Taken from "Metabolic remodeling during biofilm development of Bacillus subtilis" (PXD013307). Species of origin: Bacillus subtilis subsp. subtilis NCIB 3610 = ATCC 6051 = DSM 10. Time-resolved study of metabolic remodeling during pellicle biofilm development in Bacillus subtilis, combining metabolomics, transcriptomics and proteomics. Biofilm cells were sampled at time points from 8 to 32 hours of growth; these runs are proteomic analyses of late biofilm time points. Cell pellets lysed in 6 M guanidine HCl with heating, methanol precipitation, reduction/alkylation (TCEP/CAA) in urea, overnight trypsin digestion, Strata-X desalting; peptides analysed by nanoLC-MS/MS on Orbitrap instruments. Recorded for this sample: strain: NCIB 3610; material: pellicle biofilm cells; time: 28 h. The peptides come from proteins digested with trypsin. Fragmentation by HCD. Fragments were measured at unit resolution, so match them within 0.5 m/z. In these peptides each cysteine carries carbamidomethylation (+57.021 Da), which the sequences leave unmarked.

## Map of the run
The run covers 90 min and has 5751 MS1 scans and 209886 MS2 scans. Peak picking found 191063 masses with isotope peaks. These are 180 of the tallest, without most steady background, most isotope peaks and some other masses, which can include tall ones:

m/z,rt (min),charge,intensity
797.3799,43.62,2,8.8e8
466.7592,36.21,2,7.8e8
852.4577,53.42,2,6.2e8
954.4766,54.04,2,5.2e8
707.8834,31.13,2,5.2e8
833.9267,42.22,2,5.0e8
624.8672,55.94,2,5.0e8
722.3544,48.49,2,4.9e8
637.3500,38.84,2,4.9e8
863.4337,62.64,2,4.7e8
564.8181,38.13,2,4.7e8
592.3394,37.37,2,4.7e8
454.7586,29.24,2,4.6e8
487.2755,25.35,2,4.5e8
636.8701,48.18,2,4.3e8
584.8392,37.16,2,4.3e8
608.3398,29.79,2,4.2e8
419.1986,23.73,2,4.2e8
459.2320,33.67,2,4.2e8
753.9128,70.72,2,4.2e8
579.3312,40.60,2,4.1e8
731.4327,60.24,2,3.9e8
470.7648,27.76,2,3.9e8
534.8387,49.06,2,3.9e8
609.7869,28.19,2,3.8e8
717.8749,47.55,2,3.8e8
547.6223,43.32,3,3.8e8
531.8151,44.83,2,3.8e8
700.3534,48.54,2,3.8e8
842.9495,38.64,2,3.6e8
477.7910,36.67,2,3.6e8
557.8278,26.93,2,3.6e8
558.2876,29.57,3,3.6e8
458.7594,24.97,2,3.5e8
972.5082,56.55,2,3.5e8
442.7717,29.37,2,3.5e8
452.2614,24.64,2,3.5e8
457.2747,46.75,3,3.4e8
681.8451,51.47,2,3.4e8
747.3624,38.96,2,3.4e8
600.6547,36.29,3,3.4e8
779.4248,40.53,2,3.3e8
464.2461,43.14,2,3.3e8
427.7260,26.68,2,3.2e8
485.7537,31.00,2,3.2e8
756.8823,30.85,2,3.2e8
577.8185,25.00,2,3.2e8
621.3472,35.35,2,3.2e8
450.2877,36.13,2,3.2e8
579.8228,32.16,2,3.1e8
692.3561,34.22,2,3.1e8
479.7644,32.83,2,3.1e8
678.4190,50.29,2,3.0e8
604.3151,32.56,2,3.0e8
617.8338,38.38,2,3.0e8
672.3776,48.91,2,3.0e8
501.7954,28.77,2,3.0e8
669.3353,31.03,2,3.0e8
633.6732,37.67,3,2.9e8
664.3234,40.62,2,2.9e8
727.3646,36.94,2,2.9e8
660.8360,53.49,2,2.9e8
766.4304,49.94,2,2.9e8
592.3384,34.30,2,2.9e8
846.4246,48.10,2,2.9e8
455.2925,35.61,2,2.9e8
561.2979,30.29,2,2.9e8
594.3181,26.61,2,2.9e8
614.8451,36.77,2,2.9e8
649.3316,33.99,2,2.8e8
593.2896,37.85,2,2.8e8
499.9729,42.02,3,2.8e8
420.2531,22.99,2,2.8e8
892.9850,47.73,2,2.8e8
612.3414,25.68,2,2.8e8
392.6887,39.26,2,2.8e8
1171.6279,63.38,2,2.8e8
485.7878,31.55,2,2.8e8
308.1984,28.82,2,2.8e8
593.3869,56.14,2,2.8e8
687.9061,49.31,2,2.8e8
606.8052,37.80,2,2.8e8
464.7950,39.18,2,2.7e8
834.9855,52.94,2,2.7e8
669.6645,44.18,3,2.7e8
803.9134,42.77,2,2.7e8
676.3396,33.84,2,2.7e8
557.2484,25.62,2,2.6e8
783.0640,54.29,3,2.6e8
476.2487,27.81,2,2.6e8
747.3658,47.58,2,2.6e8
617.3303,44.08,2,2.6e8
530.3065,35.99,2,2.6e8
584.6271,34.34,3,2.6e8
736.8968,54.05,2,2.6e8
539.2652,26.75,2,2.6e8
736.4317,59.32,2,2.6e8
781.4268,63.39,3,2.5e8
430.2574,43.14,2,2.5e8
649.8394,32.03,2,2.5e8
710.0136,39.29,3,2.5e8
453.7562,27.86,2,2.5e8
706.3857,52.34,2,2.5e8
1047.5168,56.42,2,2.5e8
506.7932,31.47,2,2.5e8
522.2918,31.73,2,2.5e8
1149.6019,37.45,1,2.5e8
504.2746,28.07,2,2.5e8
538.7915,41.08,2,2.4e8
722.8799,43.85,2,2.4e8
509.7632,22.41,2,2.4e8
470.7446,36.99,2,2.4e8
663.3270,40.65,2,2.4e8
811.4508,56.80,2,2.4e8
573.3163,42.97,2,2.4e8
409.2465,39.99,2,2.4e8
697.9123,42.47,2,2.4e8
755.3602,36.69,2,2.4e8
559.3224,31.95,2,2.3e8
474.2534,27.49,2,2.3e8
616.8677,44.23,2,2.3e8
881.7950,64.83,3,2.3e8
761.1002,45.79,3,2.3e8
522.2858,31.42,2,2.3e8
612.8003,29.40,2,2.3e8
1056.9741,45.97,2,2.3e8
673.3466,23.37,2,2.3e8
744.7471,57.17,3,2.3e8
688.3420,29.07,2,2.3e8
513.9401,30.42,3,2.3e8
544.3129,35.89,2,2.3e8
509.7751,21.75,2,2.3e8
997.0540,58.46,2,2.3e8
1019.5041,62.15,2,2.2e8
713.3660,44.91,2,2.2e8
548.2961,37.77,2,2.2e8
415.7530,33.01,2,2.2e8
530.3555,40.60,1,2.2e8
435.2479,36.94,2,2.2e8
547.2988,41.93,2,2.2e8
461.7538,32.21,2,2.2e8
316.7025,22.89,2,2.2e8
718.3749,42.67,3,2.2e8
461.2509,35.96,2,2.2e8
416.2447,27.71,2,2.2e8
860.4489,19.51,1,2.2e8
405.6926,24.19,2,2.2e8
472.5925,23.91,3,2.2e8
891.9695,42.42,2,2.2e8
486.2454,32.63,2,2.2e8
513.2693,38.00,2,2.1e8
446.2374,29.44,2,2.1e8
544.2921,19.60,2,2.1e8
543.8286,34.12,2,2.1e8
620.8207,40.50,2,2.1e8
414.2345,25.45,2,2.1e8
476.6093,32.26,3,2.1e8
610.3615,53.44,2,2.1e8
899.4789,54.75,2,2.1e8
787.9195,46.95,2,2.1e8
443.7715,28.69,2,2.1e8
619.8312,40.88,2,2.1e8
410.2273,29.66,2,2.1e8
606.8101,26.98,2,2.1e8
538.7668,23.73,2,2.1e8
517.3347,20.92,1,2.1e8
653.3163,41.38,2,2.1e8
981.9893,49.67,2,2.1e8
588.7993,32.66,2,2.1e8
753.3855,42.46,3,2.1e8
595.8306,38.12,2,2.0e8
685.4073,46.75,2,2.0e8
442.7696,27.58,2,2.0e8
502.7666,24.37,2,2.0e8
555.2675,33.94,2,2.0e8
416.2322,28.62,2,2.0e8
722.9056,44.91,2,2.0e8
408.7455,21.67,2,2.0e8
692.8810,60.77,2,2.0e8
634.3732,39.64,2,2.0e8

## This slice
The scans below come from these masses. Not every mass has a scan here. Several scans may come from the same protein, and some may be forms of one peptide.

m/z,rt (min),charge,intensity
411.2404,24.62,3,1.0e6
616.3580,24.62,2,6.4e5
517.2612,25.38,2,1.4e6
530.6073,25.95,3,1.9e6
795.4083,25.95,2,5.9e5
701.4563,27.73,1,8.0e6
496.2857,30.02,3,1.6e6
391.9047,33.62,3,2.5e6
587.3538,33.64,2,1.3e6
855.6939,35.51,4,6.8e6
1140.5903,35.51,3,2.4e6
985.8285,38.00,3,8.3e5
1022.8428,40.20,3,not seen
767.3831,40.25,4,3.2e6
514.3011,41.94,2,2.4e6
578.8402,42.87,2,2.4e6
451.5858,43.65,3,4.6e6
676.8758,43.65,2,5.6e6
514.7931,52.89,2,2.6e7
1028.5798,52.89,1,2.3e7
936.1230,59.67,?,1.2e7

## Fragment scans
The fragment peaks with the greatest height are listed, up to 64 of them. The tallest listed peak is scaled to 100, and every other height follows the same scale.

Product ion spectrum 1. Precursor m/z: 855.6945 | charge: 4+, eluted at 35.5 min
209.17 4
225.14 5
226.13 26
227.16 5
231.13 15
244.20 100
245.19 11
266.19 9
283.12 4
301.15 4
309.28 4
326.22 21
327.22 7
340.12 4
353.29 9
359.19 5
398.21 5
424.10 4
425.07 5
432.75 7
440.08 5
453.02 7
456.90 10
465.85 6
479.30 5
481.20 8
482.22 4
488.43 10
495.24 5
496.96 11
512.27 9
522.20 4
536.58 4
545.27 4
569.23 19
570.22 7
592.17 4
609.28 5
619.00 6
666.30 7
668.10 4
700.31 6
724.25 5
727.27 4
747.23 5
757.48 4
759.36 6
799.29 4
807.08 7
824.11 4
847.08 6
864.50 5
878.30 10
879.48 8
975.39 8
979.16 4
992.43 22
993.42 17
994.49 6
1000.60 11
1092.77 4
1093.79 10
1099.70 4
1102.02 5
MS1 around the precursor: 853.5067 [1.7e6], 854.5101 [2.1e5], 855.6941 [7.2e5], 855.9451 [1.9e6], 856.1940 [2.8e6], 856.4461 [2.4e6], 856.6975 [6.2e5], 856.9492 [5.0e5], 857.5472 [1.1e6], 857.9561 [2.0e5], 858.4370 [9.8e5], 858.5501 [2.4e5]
Match: KHSKPTQANPQGGISNQEAPIHVSNVMPLDPK [0.99]
From: Large ribosomal subunit protein uL24 (rplX, P0CI78)
Fragment annotation: {"226.13": "y2-H2O", "244.20": "y2", "266.19": "b2", "353.29": "b3", "359.19": "y3", "481.20": "b4", "496.96": "b9(2+)", "569.23": "y5", "570.22": "y5+i", "700.31": "y6", "799.29": "y7", "878.30": "b8 or b17-H2O(2+)", "975.39": "b9-NH3", "992.43": "b9", "993.42": "b9+i", "1000.60": "y9", "1099.70": "y10", "1102.02": "y21(2+)"}

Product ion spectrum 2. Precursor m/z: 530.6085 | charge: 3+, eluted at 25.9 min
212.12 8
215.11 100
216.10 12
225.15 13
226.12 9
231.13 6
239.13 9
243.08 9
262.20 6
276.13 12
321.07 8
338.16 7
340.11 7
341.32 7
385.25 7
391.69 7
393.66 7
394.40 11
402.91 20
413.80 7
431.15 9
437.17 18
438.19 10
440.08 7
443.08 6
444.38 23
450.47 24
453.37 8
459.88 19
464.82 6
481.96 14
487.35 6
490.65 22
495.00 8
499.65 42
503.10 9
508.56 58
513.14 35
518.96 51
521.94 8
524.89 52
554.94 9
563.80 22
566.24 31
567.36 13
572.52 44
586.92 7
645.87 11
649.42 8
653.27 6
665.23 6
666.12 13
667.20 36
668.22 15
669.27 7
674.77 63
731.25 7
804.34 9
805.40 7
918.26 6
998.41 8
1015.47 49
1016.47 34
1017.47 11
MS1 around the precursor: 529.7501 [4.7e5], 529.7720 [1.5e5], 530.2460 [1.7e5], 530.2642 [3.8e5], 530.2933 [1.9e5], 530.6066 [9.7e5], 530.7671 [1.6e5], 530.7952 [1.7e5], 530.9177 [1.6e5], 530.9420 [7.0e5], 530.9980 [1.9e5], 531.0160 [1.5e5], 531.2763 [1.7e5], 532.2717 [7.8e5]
Match: EIGFKPNHTEVYR [0.99]
From: Replication termination protein (rtp, P0CI76)
Fragment annotation: {"215.11": "a2", "225.15": "b2-H2O", "243.08": "b2", "321.07": "y2-NH3", "338.16": "y2", "402.91": "y6(2+)", "431.15": "y10(3+)", "437.17": "y3", "453.37": "b8-H2O(2+)", "459.88": "y7(2+)", "508.56": "y8(2+)", "513.14": "b9(2+)", "524.89": "precursor-H2O(3+)", "566.24": "y4", "567.36": "y4+i", "572.52": "y9(2+)", "645.87": "y10(2+)", "667.20": "y5", "668.22": "y5+i", "674.77": "y11(2+)", "804.34": "y6", "918.26": "y7", "998.41": "y8-NH3", "1015.47": "y8", "1016.47": "y8+i"}

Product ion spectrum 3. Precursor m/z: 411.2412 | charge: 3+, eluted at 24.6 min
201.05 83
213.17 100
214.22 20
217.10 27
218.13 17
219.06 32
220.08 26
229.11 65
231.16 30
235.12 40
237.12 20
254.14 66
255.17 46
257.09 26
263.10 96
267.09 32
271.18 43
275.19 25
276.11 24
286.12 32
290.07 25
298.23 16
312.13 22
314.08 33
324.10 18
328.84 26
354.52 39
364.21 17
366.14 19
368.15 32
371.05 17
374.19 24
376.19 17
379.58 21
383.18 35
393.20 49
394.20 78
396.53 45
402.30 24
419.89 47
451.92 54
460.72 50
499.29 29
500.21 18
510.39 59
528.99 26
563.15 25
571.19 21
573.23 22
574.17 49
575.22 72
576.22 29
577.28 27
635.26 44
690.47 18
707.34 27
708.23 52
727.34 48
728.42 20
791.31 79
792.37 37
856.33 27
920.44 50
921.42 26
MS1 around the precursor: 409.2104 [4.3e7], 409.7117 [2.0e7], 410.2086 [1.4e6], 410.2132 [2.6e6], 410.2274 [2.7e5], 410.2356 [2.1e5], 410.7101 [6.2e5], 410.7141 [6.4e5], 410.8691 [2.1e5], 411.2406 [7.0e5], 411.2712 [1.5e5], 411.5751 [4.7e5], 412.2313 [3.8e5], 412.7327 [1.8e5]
Match: VLVEGVNM[Oxidation]VKK [0.99]
From: Large ribosomal subunit protein uL24 (rplX, P0CI78)
Fragment annotation: {"213.17": "b2", "257.09": "y2-H2O", "275.19": "y2", "312.13": "b3", "368.15": "y6(2+)", "374.19": "y3", "396.53": "y7(2+)", "460.72": "y8(2+)", "510.39": "y9(2+)", "635.26": "y5", "791.31": "y7", "792.37": "y7+i", "920.44": "y8", "921.42": "y8+i"}

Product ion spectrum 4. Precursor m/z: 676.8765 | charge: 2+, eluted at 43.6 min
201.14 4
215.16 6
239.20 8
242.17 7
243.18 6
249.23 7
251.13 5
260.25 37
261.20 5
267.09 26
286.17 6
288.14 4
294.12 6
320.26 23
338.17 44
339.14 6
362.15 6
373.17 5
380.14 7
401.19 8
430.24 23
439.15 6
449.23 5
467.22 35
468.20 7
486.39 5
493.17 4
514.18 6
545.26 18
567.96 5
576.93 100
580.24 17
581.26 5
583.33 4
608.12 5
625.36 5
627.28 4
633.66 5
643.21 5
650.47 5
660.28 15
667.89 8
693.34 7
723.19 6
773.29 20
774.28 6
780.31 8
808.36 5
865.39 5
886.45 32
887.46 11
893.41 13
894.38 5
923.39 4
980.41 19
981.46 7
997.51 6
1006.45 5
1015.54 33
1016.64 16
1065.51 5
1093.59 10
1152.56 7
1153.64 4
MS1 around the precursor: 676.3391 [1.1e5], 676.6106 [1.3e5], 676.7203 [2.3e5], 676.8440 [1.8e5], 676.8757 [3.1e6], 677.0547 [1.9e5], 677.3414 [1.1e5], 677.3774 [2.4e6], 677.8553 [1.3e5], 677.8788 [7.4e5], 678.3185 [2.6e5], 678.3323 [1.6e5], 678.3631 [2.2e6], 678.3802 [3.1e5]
Match: SLHELLDDGILK [0.99]
From: Replication termination protein (rtp, P0CI76)
Fragment annotation: {"201.14": "b2", "242.17": "y2-H2O", "260.25": "y2", "320.26": "b3-H2O", "338.17": "b3", "373.17": "y3", "430.24": "y4", "439.15": "a4", "449.23": "b4-H2O", "467.22": "b4", "468.20": "b4+i", "545.26": "y5", "576.93": "y10(2+)", "580.24": "b5", "581.26": "b5+i", "643.21": "y6-NH3", "660.28": "y6", "667.89": "precursor-H2O(2+)", "693.34": "b6", "773.29": "y7", "774.28": "y7+i", "808.36": "b7", "886.45": "y8", "887.46": "y8+i", "923.39": "b8", "980.41": "b9", "981.46": "b9+i", "997.51": "y9-H2O", "1015.54": "y9", "1016.64": "y9+i", "1065.51": "a10", "1093.59": "b10", "1152.56": "y10", "1153.64": "y10+i"}

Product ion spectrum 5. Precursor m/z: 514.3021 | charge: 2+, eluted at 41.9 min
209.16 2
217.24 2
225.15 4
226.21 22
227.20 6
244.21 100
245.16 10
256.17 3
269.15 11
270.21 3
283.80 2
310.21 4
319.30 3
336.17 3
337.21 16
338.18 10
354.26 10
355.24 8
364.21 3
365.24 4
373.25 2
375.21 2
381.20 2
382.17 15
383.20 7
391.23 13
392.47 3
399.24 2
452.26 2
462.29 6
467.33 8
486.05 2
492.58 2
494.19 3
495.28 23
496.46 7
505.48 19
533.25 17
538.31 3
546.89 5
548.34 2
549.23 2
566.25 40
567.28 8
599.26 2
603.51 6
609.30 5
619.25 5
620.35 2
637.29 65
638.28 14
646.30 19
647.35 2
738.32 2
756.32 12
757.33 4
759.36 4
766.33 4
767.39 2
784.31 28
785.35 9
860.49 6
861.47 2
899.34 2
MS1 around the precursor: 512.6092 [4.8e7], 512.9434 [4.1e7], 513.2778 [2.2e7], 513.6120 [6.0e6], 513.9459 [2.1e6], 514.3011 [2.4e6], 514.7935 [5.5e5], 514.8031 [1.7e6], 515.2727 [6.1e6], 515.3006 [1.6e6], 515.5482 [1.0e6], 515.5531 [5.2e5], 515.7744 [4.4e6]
Match: QGT[Dehydrated]ILAAFPK [0.65]
From: Large ribosomal subunit protein uL24 (rplX, P0CI78), if the peptide is right
Fragment annotation: {"226.21": "y2-H2O", "244.21": "y2", "269.15": "b3", "354.26": "a4", "364.21": "b4-H2O", "365.24": "b4-NH3", "382.17": "b4", "391.23": "y3", "462.29": "y4", "495.28": "b5", "496.46": "b5+i", "505.48": "precursor-H2O(2+)", "533.25": "y5", "538.31": "a6", "549.23": "b6-NH3", "566.25": "b6", "567.28": "b6+i", "609.30": "a7", "619.25": "b7-H2O", "637.29": "b7", "638.28": "b7+i", "646.30": "y6", "647.35": "y6+i", "759.36": "y7", "766.33": "b8-H2O", "784.31": "b8", "785.35": "b8+i"}

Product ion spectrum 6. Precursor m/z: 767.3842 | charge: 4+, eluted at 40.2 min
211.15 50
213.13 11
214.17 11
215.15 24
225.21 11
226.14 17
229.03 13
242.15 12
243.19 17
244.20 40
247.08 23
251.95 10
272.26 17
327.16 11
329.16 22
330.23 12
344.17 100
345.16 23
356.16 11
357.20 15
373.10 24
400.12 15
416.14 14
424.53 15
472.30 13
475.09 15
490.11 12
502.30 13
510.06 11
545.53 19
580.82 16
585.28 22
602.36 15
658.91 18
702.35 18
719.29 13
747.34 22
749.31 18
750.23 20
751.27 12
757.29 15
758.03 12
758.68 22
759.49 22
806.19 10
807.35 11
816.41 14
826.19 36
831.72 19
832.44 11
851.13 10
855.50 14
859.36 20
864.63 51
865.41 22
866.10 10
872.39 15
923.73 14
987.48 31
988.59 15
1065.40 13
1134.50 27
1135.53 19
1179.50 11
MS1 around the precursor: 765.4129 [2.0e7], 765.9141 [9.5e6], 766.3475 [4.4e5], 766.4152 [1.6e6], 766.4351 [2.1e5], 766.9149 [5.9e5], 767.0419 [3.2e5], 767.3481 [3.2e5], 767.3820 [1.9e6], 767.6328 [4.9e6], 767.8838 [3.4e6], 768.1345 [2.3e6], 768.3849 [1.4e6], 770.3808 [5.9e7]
Match: HSKPTQANPQGGISNQEAPIHVSNVMPLD [0.90]
From: Large ribosomal subunit protein uL24 (rplX, P0CI78)
Fragment annotation: {"225.21": "b2", "247.08": "y2", "344.17": "y3", "475.09": "y4", "545.53": "b10(2+)", "658.91": "b13(2+)", "702.35": "b14(2+)", "757.29": "y7-H2O", "832.44": "y15(2+)", "864.63": "b8 or b25(3+)", "923.73": "b18(2+) or y17-H2O(2+)"}

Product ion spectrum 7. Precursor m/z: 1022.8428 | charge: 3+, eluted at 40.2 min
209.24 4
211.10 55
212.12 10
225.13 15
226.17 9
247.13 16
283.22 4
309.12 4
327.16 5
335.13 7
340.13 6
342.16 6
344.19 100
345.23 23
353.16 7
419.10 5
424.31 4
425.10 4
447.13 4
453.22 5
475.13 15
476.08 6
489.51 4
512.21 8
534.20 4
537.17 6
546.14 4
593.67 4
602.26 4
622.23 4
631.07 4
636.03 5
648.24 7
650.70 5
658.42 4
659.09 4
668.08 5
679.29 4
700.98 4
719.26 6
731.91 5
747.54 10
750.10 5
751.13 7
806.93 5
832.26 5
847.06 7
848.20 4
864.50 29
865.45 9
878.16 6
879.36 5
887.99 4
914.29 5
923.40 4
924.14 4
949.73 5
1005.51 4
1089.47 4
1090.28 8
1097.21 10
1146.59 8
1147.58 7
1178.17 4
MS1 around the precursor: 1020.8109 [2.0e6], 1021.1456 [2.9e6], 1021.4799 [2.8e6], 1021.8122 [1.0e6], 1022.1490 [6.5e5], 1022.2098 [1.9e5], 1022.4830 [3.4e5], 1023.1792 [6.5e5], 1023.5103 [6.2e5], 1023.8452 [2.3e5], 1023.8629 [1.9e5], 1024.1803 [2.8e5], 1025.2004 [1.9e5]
The same neutral mass as scan 6, at another charge and at about the same time. Shared peaks include scan 6's b2, y2, y3 and y4.
Match: HSKPTQANPQGGISNQEAPIHVSNVMPLD [0.99]
From: Large ribosomal subunit protein uL24 (rplX, P0CI78)
Fragment annotation: {"225.13": "b2", "247.13": "y2", "344.19": "y3", "353.16": "b3", "475.13": "y4", "476.08": "y4+i", "679.29": "b6", "864.50": "b8", "865.45": "b8+i", "887.99": "b17(2+)", "1089.47": "b10", "1097.21": "b21(2+)"}

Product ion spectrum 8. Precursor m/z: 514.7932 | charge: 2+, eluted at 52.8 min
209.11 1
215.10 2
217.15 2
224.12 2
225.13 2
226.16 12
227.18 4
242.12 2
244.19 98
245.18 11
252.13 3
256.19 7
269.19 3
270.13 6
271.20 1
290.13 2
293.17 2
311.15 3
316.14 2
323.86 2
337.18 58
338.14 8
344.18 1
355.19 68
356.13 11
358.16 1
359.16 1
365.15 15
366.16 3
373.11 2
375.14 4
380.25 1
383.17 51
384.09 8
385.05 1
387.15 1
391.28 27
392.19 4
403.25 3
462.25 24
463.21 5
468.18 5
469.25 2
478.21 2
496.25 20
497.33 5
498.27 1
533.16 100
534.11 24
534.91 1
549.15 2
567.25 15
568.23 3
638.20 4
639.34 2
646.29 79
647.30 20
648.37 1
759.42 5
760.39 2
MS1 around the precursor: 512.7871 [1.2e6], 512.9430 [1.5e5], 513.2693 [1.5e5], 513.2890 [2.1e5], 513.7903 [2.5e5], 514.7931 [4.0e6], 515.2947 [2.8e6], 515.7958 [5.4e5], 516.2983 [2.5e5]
Match: [Gln->pyro-Glu]-QGTILAAFPK [0.99]
From: Large ribosomal subunit protein uL24 (rplX, P0CI78)
Fragment annotation: {"226.16": "y2-H2O", "242.12": "a3", "244.19": "y2", "252.13": "b3-H2O", "270.13": "b3", "323.86": "y6(2+)", "355.19": "a4", "365.15": "b4-H2O", "383.17": "b4", "384.09": "b4+i", "391.28": "y3", "392.19": "y3+i", "462.25": "y4", "463.21": "y4+i", "478.21": "b5-H2O", "496.25": "b5", "497.33": "b5+i", "533.16": "y5", "534.11": "y5+i", "567.25": "b6", "568.23": "b6+i", "638.20": "b7", "639.34": "b7+i", "646.29": "y6", "647.30": "y6+i", "759.42": "y7", "760.39": "y7+i"}

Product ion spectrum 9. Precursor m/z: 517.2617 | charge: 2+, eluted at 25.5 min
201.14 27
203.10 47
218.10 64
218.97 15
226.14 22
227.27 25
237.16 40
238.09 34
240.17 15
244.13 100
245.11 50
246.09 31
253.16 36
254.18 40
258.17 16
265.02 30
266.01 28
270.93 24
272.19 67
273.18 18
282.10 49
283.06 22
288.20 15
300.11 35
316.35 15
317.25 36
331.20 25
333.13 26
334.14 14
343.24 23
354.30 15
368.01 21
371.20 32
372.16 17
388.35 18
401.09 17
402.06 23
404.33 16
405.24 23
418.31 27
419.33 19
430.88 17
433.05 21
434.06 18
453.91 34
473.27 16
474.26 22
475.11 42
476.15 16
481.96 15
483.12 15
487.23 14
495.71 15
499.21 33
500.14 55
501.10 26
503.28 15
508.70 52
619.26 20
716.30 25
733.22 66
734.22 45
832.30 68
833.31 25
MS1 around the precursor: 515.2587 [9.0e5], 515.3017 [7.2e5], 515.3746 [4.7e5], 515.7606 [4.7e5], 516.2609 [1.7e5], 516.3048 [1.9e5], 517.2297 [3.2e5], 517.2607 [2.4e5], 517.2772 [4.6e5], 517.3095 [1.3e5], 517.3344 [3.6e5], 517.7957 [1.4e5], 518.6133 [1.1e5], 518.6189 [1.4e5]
Match: NESSEGLGLK [0.90]
From: Sensor histidine kinase YbdK (ybdK, O31433)
Fragment annotation: {"226.14": "b2-H2O", "244.13": "b2", "317.25": "y3", "331.20": "b3", "401.09": "b4-NH3", "418.31": "b4", "487.23": "y5", "508.70": "precursor-H2O(2+)"}

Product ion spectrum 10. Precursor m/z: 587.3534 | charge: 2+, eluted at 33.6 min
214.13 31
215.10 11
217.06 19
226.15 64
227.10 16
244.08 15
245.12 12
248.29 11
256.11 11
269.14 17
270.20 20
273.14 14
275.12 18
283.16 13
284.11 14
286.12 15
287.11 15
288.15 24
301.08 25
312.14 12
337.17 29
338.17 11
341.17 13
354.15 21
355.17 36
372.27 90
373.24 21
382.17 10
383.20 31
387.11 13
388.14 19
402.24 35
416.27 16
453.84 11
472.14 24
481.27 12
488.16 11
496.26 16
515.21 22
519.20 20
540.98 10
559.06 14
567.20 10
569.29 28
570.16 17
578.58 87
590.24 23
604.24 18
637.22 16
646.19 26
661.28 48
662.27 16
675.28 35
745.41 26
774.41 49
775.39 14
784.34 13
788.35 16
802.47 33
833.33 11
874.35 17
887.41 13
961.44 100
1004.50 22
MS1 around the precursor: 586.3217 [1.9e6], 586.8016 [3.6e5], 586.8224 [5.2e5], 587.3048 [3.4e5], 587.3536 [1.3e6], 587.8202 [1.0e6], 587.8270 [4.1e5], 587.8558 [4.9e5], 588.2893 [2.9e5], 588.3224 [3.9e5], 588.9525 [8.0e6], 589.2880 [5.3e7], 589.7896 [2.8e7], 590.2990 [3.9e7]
Match: QGTILAAFPKK [0.99]
From: Large ribosomal subunit protein uL24 (rplX, P0CI78)
Fragment annotation: {"275.12": "y2", "354.15": "y3-H2O", "355.17": "y3-NH3", "372.27": "y3", "373.24": "y3+i", "382.17": "b4-H2O", "383.20": "b4-NH3", "519.20": "y4", "567.20": "b6-NH3", "578.58": "precursor-H2O(2+)", "590.24": "y5", "637.22": "b7-H2O", "661.28": "y6", "662.27": "y6+i", "774.41": "y7", "775.39": "y7+i", "784.34": "b8-H2O", "802.47": "b8", "887.41": "y8"}

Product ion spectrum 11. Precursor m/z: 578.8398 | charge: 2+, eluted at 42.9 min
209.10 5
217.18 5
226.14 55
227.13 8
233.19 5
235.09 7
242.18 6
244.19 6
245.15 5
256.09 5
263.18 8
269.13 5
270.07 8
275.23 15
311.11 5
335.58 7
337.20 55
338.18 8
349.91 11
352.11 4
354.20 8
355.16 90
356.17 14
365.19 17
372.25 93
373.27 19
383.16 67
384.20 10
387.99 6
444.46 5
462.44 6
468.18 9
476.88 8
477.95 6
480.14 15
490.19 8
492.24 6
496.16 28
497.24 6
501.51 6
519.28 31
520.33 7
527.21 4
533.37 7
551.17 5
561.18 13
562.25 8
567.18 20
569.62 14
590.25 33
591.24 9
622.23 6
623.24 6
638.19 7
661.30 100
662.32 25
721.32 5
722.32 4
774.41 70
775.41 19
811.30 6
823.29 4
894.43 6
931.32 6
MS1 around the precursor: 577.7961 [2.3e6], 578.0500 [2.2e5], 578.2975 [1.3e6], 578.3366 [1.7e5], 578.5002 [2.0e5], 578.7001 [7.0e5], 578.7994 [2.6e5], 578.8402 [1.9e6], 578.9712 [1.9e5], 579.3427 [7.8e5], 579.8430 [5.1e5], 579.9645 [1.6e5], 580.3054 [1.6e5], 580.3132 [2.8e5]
Against scan 10, this peptide measures about 17.03 Da lighter. Shared peaks include scan 10's y2, y3, y4, y5, y6 and y7.
Match: [Gln->pyro-Glu]-QGTILAAFPKK [0.99]
From: Large ribosomal subunit protein uL24 (rplX, P0CI78)
Fragment annotation: {"242.18": "a3", "270.07": "b3", "275.23": "y2", "354.20": "y3-H2O", "355.16": "a4 or y3-NH3", "365.19": "b4-H2O", "372.25": "y3", "373.27": "y3+i", "383.16": "b4", "384.20": "b4+i", "468.18": "a5", "496.16": "b5", "497.24": "b5+i", "519.28": "y4", "520.33": "y4+i", "567.18": "b6", "569.62": "precursor-H2O(2+)", "590.25": "y5", "591.24": "y5+i", "638.19": "b7", "661.30": "y6", "662.32": "y6+i", "774.41": "y7", "775.41": "y7+i"}

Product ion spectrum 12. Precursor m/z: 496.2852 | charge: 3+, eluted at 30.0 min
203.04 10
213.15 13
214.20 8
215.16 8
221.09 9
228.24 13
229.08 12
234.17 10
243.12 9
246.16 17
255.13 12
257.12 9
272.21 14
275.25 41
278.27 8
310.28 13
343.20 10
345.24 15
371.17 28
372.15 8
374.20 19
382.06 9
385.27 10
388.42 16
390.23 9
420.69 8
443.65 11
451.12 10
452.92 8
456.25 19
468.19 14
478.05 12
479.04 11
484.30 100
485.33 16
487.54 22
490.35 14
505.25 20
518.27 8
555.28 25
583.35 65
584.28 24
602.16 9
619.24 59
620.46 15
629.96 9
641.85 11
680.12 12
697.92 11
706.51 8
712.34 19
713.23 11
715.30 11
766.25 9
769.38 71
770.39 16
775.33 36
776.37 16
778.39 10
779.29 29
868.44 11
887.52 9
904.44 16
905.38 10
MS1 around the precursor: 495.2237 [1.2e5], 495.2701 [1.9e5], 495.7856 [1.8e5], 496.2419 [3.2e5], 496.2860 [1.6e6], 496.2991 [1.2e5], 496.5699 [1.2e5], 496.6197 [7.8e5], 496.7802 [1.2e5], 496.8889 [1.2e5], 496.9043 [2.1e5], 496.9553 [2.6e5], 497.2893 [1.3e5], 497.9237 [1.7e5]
Match: DRVLVEGVNMVKK [0.99]
From: Large ribosomal subunit protein uL24 (rplX, P0CI78)
Fragment annotation: {"257.12": "y2-H2O", "275.25": "y2", "343.20": "a3", "371.17": "b3", "372.15": "b3+i", "374.20": "y3", "385.27": "b7(2+)", "388.42": "y7(2+)", "452.92": "y8(2+)", "456.25": "a4", "484.30": "b4", "485.33": "b4+i", "505.25": "y4", "555.28": "a5", "583.35": "b5", "584.28": "b5+i", "619.24": "y5", "712.34": "b6", "713.23": "b6+i", "769.38": "b7", "770.39": "b7+i", "775.33": "y7", "776.37": "y7+i", "868.44": "b8", "904.44": "y8", "905.38": "y8+i"}

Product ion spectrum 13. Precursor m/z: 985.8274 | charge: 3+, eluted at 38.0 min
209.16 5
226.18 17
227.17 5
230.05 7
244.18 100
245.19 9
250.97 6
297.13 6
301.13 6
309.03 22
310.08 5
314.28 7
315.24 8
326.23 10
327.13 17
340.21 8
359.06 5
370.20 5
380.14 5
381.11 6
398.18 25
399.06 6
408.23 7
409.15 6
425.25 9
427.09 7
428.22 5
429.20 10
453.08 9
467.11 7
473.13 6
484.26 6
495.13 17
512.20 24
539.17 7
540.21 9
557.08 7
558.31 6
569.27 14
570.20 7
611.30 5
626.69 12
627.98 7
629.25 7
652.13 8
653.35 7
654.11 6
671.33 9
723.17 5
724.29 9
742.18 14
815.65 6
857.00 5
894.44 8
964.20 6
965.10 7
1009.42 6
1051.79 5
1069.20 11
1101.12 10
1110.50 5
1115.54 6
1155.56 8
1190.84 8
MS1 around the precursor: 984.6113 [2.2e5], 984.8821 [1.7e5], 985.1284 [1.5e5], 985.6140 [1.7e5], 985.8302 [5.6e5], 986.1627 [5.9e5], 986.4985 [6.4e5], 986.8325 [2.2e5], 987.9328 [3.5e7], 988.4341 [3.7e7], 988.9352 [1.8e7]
Match: PTQANPQGGISNQEAPIHVSNVM[Oxidation]PLDPK [0.90]
From: Large ribosomal subunit protein uL24 (rplX, P0CI78)
Fragment annotation: {"226.18": "y2-H2O", "244.18": "y2", "309.03": "b3-H2O", "327.13": "b3", "370.20": "a4", "380.14": "b4-H2O", "381.11": "b4-NH3", "398.18": "b4", "399.06": "b4+i", "408.23": "y7(2+)", "484.26": "a5", "495.13": "b5-NH3", "512.20": "b5", "569.27": "y5", "1101.12": "y21-H2O(2+)", "1115.54": "y10"}

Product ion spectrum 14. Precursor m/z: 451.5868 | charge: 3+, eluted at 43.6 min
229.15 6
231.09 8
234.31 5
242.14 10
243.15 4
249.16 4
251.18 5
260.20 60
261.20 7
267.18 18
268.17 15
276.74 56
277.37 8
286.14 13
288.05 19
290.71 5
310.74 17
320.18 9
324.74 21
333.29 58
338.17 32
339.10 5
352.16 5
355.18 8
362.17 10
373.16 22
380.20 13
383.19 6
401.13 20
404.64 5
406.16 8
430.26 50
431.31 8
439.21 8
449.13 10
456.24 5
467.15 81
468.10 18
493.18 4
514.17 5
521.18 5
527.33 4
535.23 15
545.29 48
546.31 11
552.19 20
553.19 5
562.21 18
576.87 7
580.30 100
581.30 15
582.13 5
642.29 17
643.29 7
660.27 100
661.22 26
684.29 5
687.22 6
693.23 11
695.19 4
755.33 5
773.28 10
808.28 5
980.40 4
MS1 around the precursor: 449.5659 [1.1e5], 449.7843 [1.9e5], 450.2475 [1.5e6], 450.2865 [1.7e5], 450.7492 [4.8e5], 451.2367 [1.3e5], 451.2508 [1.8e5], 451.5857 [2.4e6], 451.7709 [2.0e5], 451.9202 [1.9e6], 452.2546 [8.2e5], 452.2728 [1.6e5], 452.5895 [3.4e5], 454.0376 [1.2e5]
Same neutral mass as scan 4, at another charge and at about the same time. Recurring here: that scan's b9, y2, y3, y4, y5, y6, y7 and y10(2+).
Match: SLHELLDDGILK [0.99]
From: Replication termination protein (rtp, P0CI76)
Fragment annotation: {"242.14": "y2-H2O", "260.20": "y2", "290.71": "b5(2+)", "320.18": "b3-H2O", "338.17": "b3", "355.18": "y3-H2O", "373.16": "y3", "404.64": "b7(2+)", "430.26": "y4", "431.31": "y4+i", "439.21": "a4", "449.13": "b4-H2O", "467.15": "b4", "468.10": "b4+i", "527.33": "y5-H2O", "545.29": "y5", "546.31": "y5+i", "562.21": "b5-H2O", "576.87": "y10(2+)", "580.30": "b5", "581.30": "b5+i", "642.29": "y6-H2O", "660.27": "y6", "661.22": "y6+i", "693.23": "b6", "773.28": "y7", "808.28": "b7", "980.40": "b9"}

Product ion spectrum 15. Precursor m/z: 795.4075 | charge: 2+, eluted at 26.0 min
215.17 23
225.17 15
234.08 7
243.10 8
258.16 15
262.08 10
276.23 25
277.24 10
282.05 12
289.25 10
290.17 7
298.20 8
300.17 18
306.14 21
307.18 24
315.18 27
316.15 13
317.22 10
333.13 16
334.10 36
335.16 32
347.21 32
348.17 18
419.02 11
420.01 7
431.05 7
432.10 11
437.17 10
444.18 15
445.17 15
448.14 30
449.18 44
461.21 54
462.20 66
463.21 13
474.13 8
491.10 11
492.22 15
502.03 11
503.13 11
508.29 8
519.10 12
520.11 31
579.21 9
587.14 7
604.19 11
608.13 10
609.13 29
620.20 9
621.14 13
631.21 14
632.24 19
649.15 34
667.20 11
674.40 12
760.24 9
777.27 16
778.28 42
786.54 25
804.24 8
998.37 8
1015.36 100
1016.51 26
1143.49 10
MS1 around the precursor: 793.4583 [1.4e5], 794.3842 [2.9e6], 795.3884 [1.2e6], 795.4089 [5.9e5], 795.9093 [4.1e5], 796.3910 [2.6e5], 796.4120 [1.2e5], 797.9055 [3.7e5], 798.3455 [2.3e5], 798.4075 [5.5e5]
Same neutral mass as scan 2, at another charge and at about the same time. The peaks in common include scan 2's b2, y3, y5, y6, y8, y8(2+) and y11(2+).
Match: EIGFKPNHTEVYR [0.98]
From: Replication termination protein (rtp, P0CI76)
Fragment annotation: {"215.17": "a2", "225.17": "b2-H2O", "243.10": "b2", "282.05": "b3-H2O", "300.17": "b3", "437.17": "y3", "462.20": "b8(2+)", "508.29": "y8(2+)", "667.20": "y5", "674.40": "y11(2+)", "804.24": "y6", "998.37": "y8-NH3", "1015.36": "y8", "1016.51": "y8+i", "1143.49": "y9"}

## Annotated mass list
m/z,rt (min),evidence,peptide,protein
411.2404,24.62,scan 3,VLVEGVNM[Oxidation]VKK,rplX
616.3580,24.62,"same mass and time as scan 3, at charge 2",VLVEGVNM[Oxidation]VKK,rplX
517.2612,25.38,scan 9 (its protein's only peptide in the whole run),NESSEGLGLK,ybdK (rests on one peptide)
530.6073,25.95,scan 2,EIGFKPNHTEVYR,rtp
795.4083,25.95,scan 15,EIGFKPNHTEVYR,rtp
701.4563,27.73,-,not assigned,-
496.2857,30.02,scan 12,DRVLVEGVNMVKK,rplX
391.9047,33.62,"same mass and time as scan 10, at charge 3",QGTILAAFPKK,rplX
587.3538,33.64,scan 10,QGTILAAFPKK,rplX
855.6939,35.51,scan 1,KHSKPTQANPQGGISNQEAPIHVSNVMPLDPK,rplX
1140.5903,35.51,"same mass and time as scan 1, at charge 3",KHSKPTQANPQGGISNQEAPIHVSNVMPLDPK,rplX
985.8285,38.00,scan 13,PTQANPQGGISNQEAPIHVSNVM[Oxidation]PLDPK,rplX
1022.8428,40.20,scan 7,HSKPTQANPQGGISNQEAPIHVSNVMPLD,rplX
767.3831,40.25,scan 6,HSKPTQANPQGGISNQEAPIHVSNVMPLD,rplX
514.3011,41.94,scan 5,QGT[Dehydrated]ILAAFPK (uncertain),"rplX, if the peptide is right"
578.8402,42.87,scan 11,[Gln->pyro-Glu]-QGTILAAFPKK,rplX
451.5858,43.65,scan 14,SLHELLDDGILK,rtp
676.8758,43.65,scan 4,SLHELLDDGILK,rtp
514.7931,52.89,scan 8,[Gln->pyro-Glu]-QGTILAAFPK,rplX
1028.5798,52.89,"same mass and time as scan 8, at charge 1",[Gln->pyro-Glu]-QGTILAAFPK,rplX
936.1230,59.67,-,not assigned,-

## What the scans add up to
- Scans 1, 3, 6, 7, 8, 10, 11, 12 and 13: 7 peptides of Large ribosomal subunit protein uL24 (rplX, P0CI78). These scans cover residues 20-74 of its 103 residues. Scan 5 may belong here too.
- Scans 2, 4, 14 and 15: 2 peptides of Replication termination protein (rtp, P0CI76). These scans cover residues 47-71 of its 122 residues.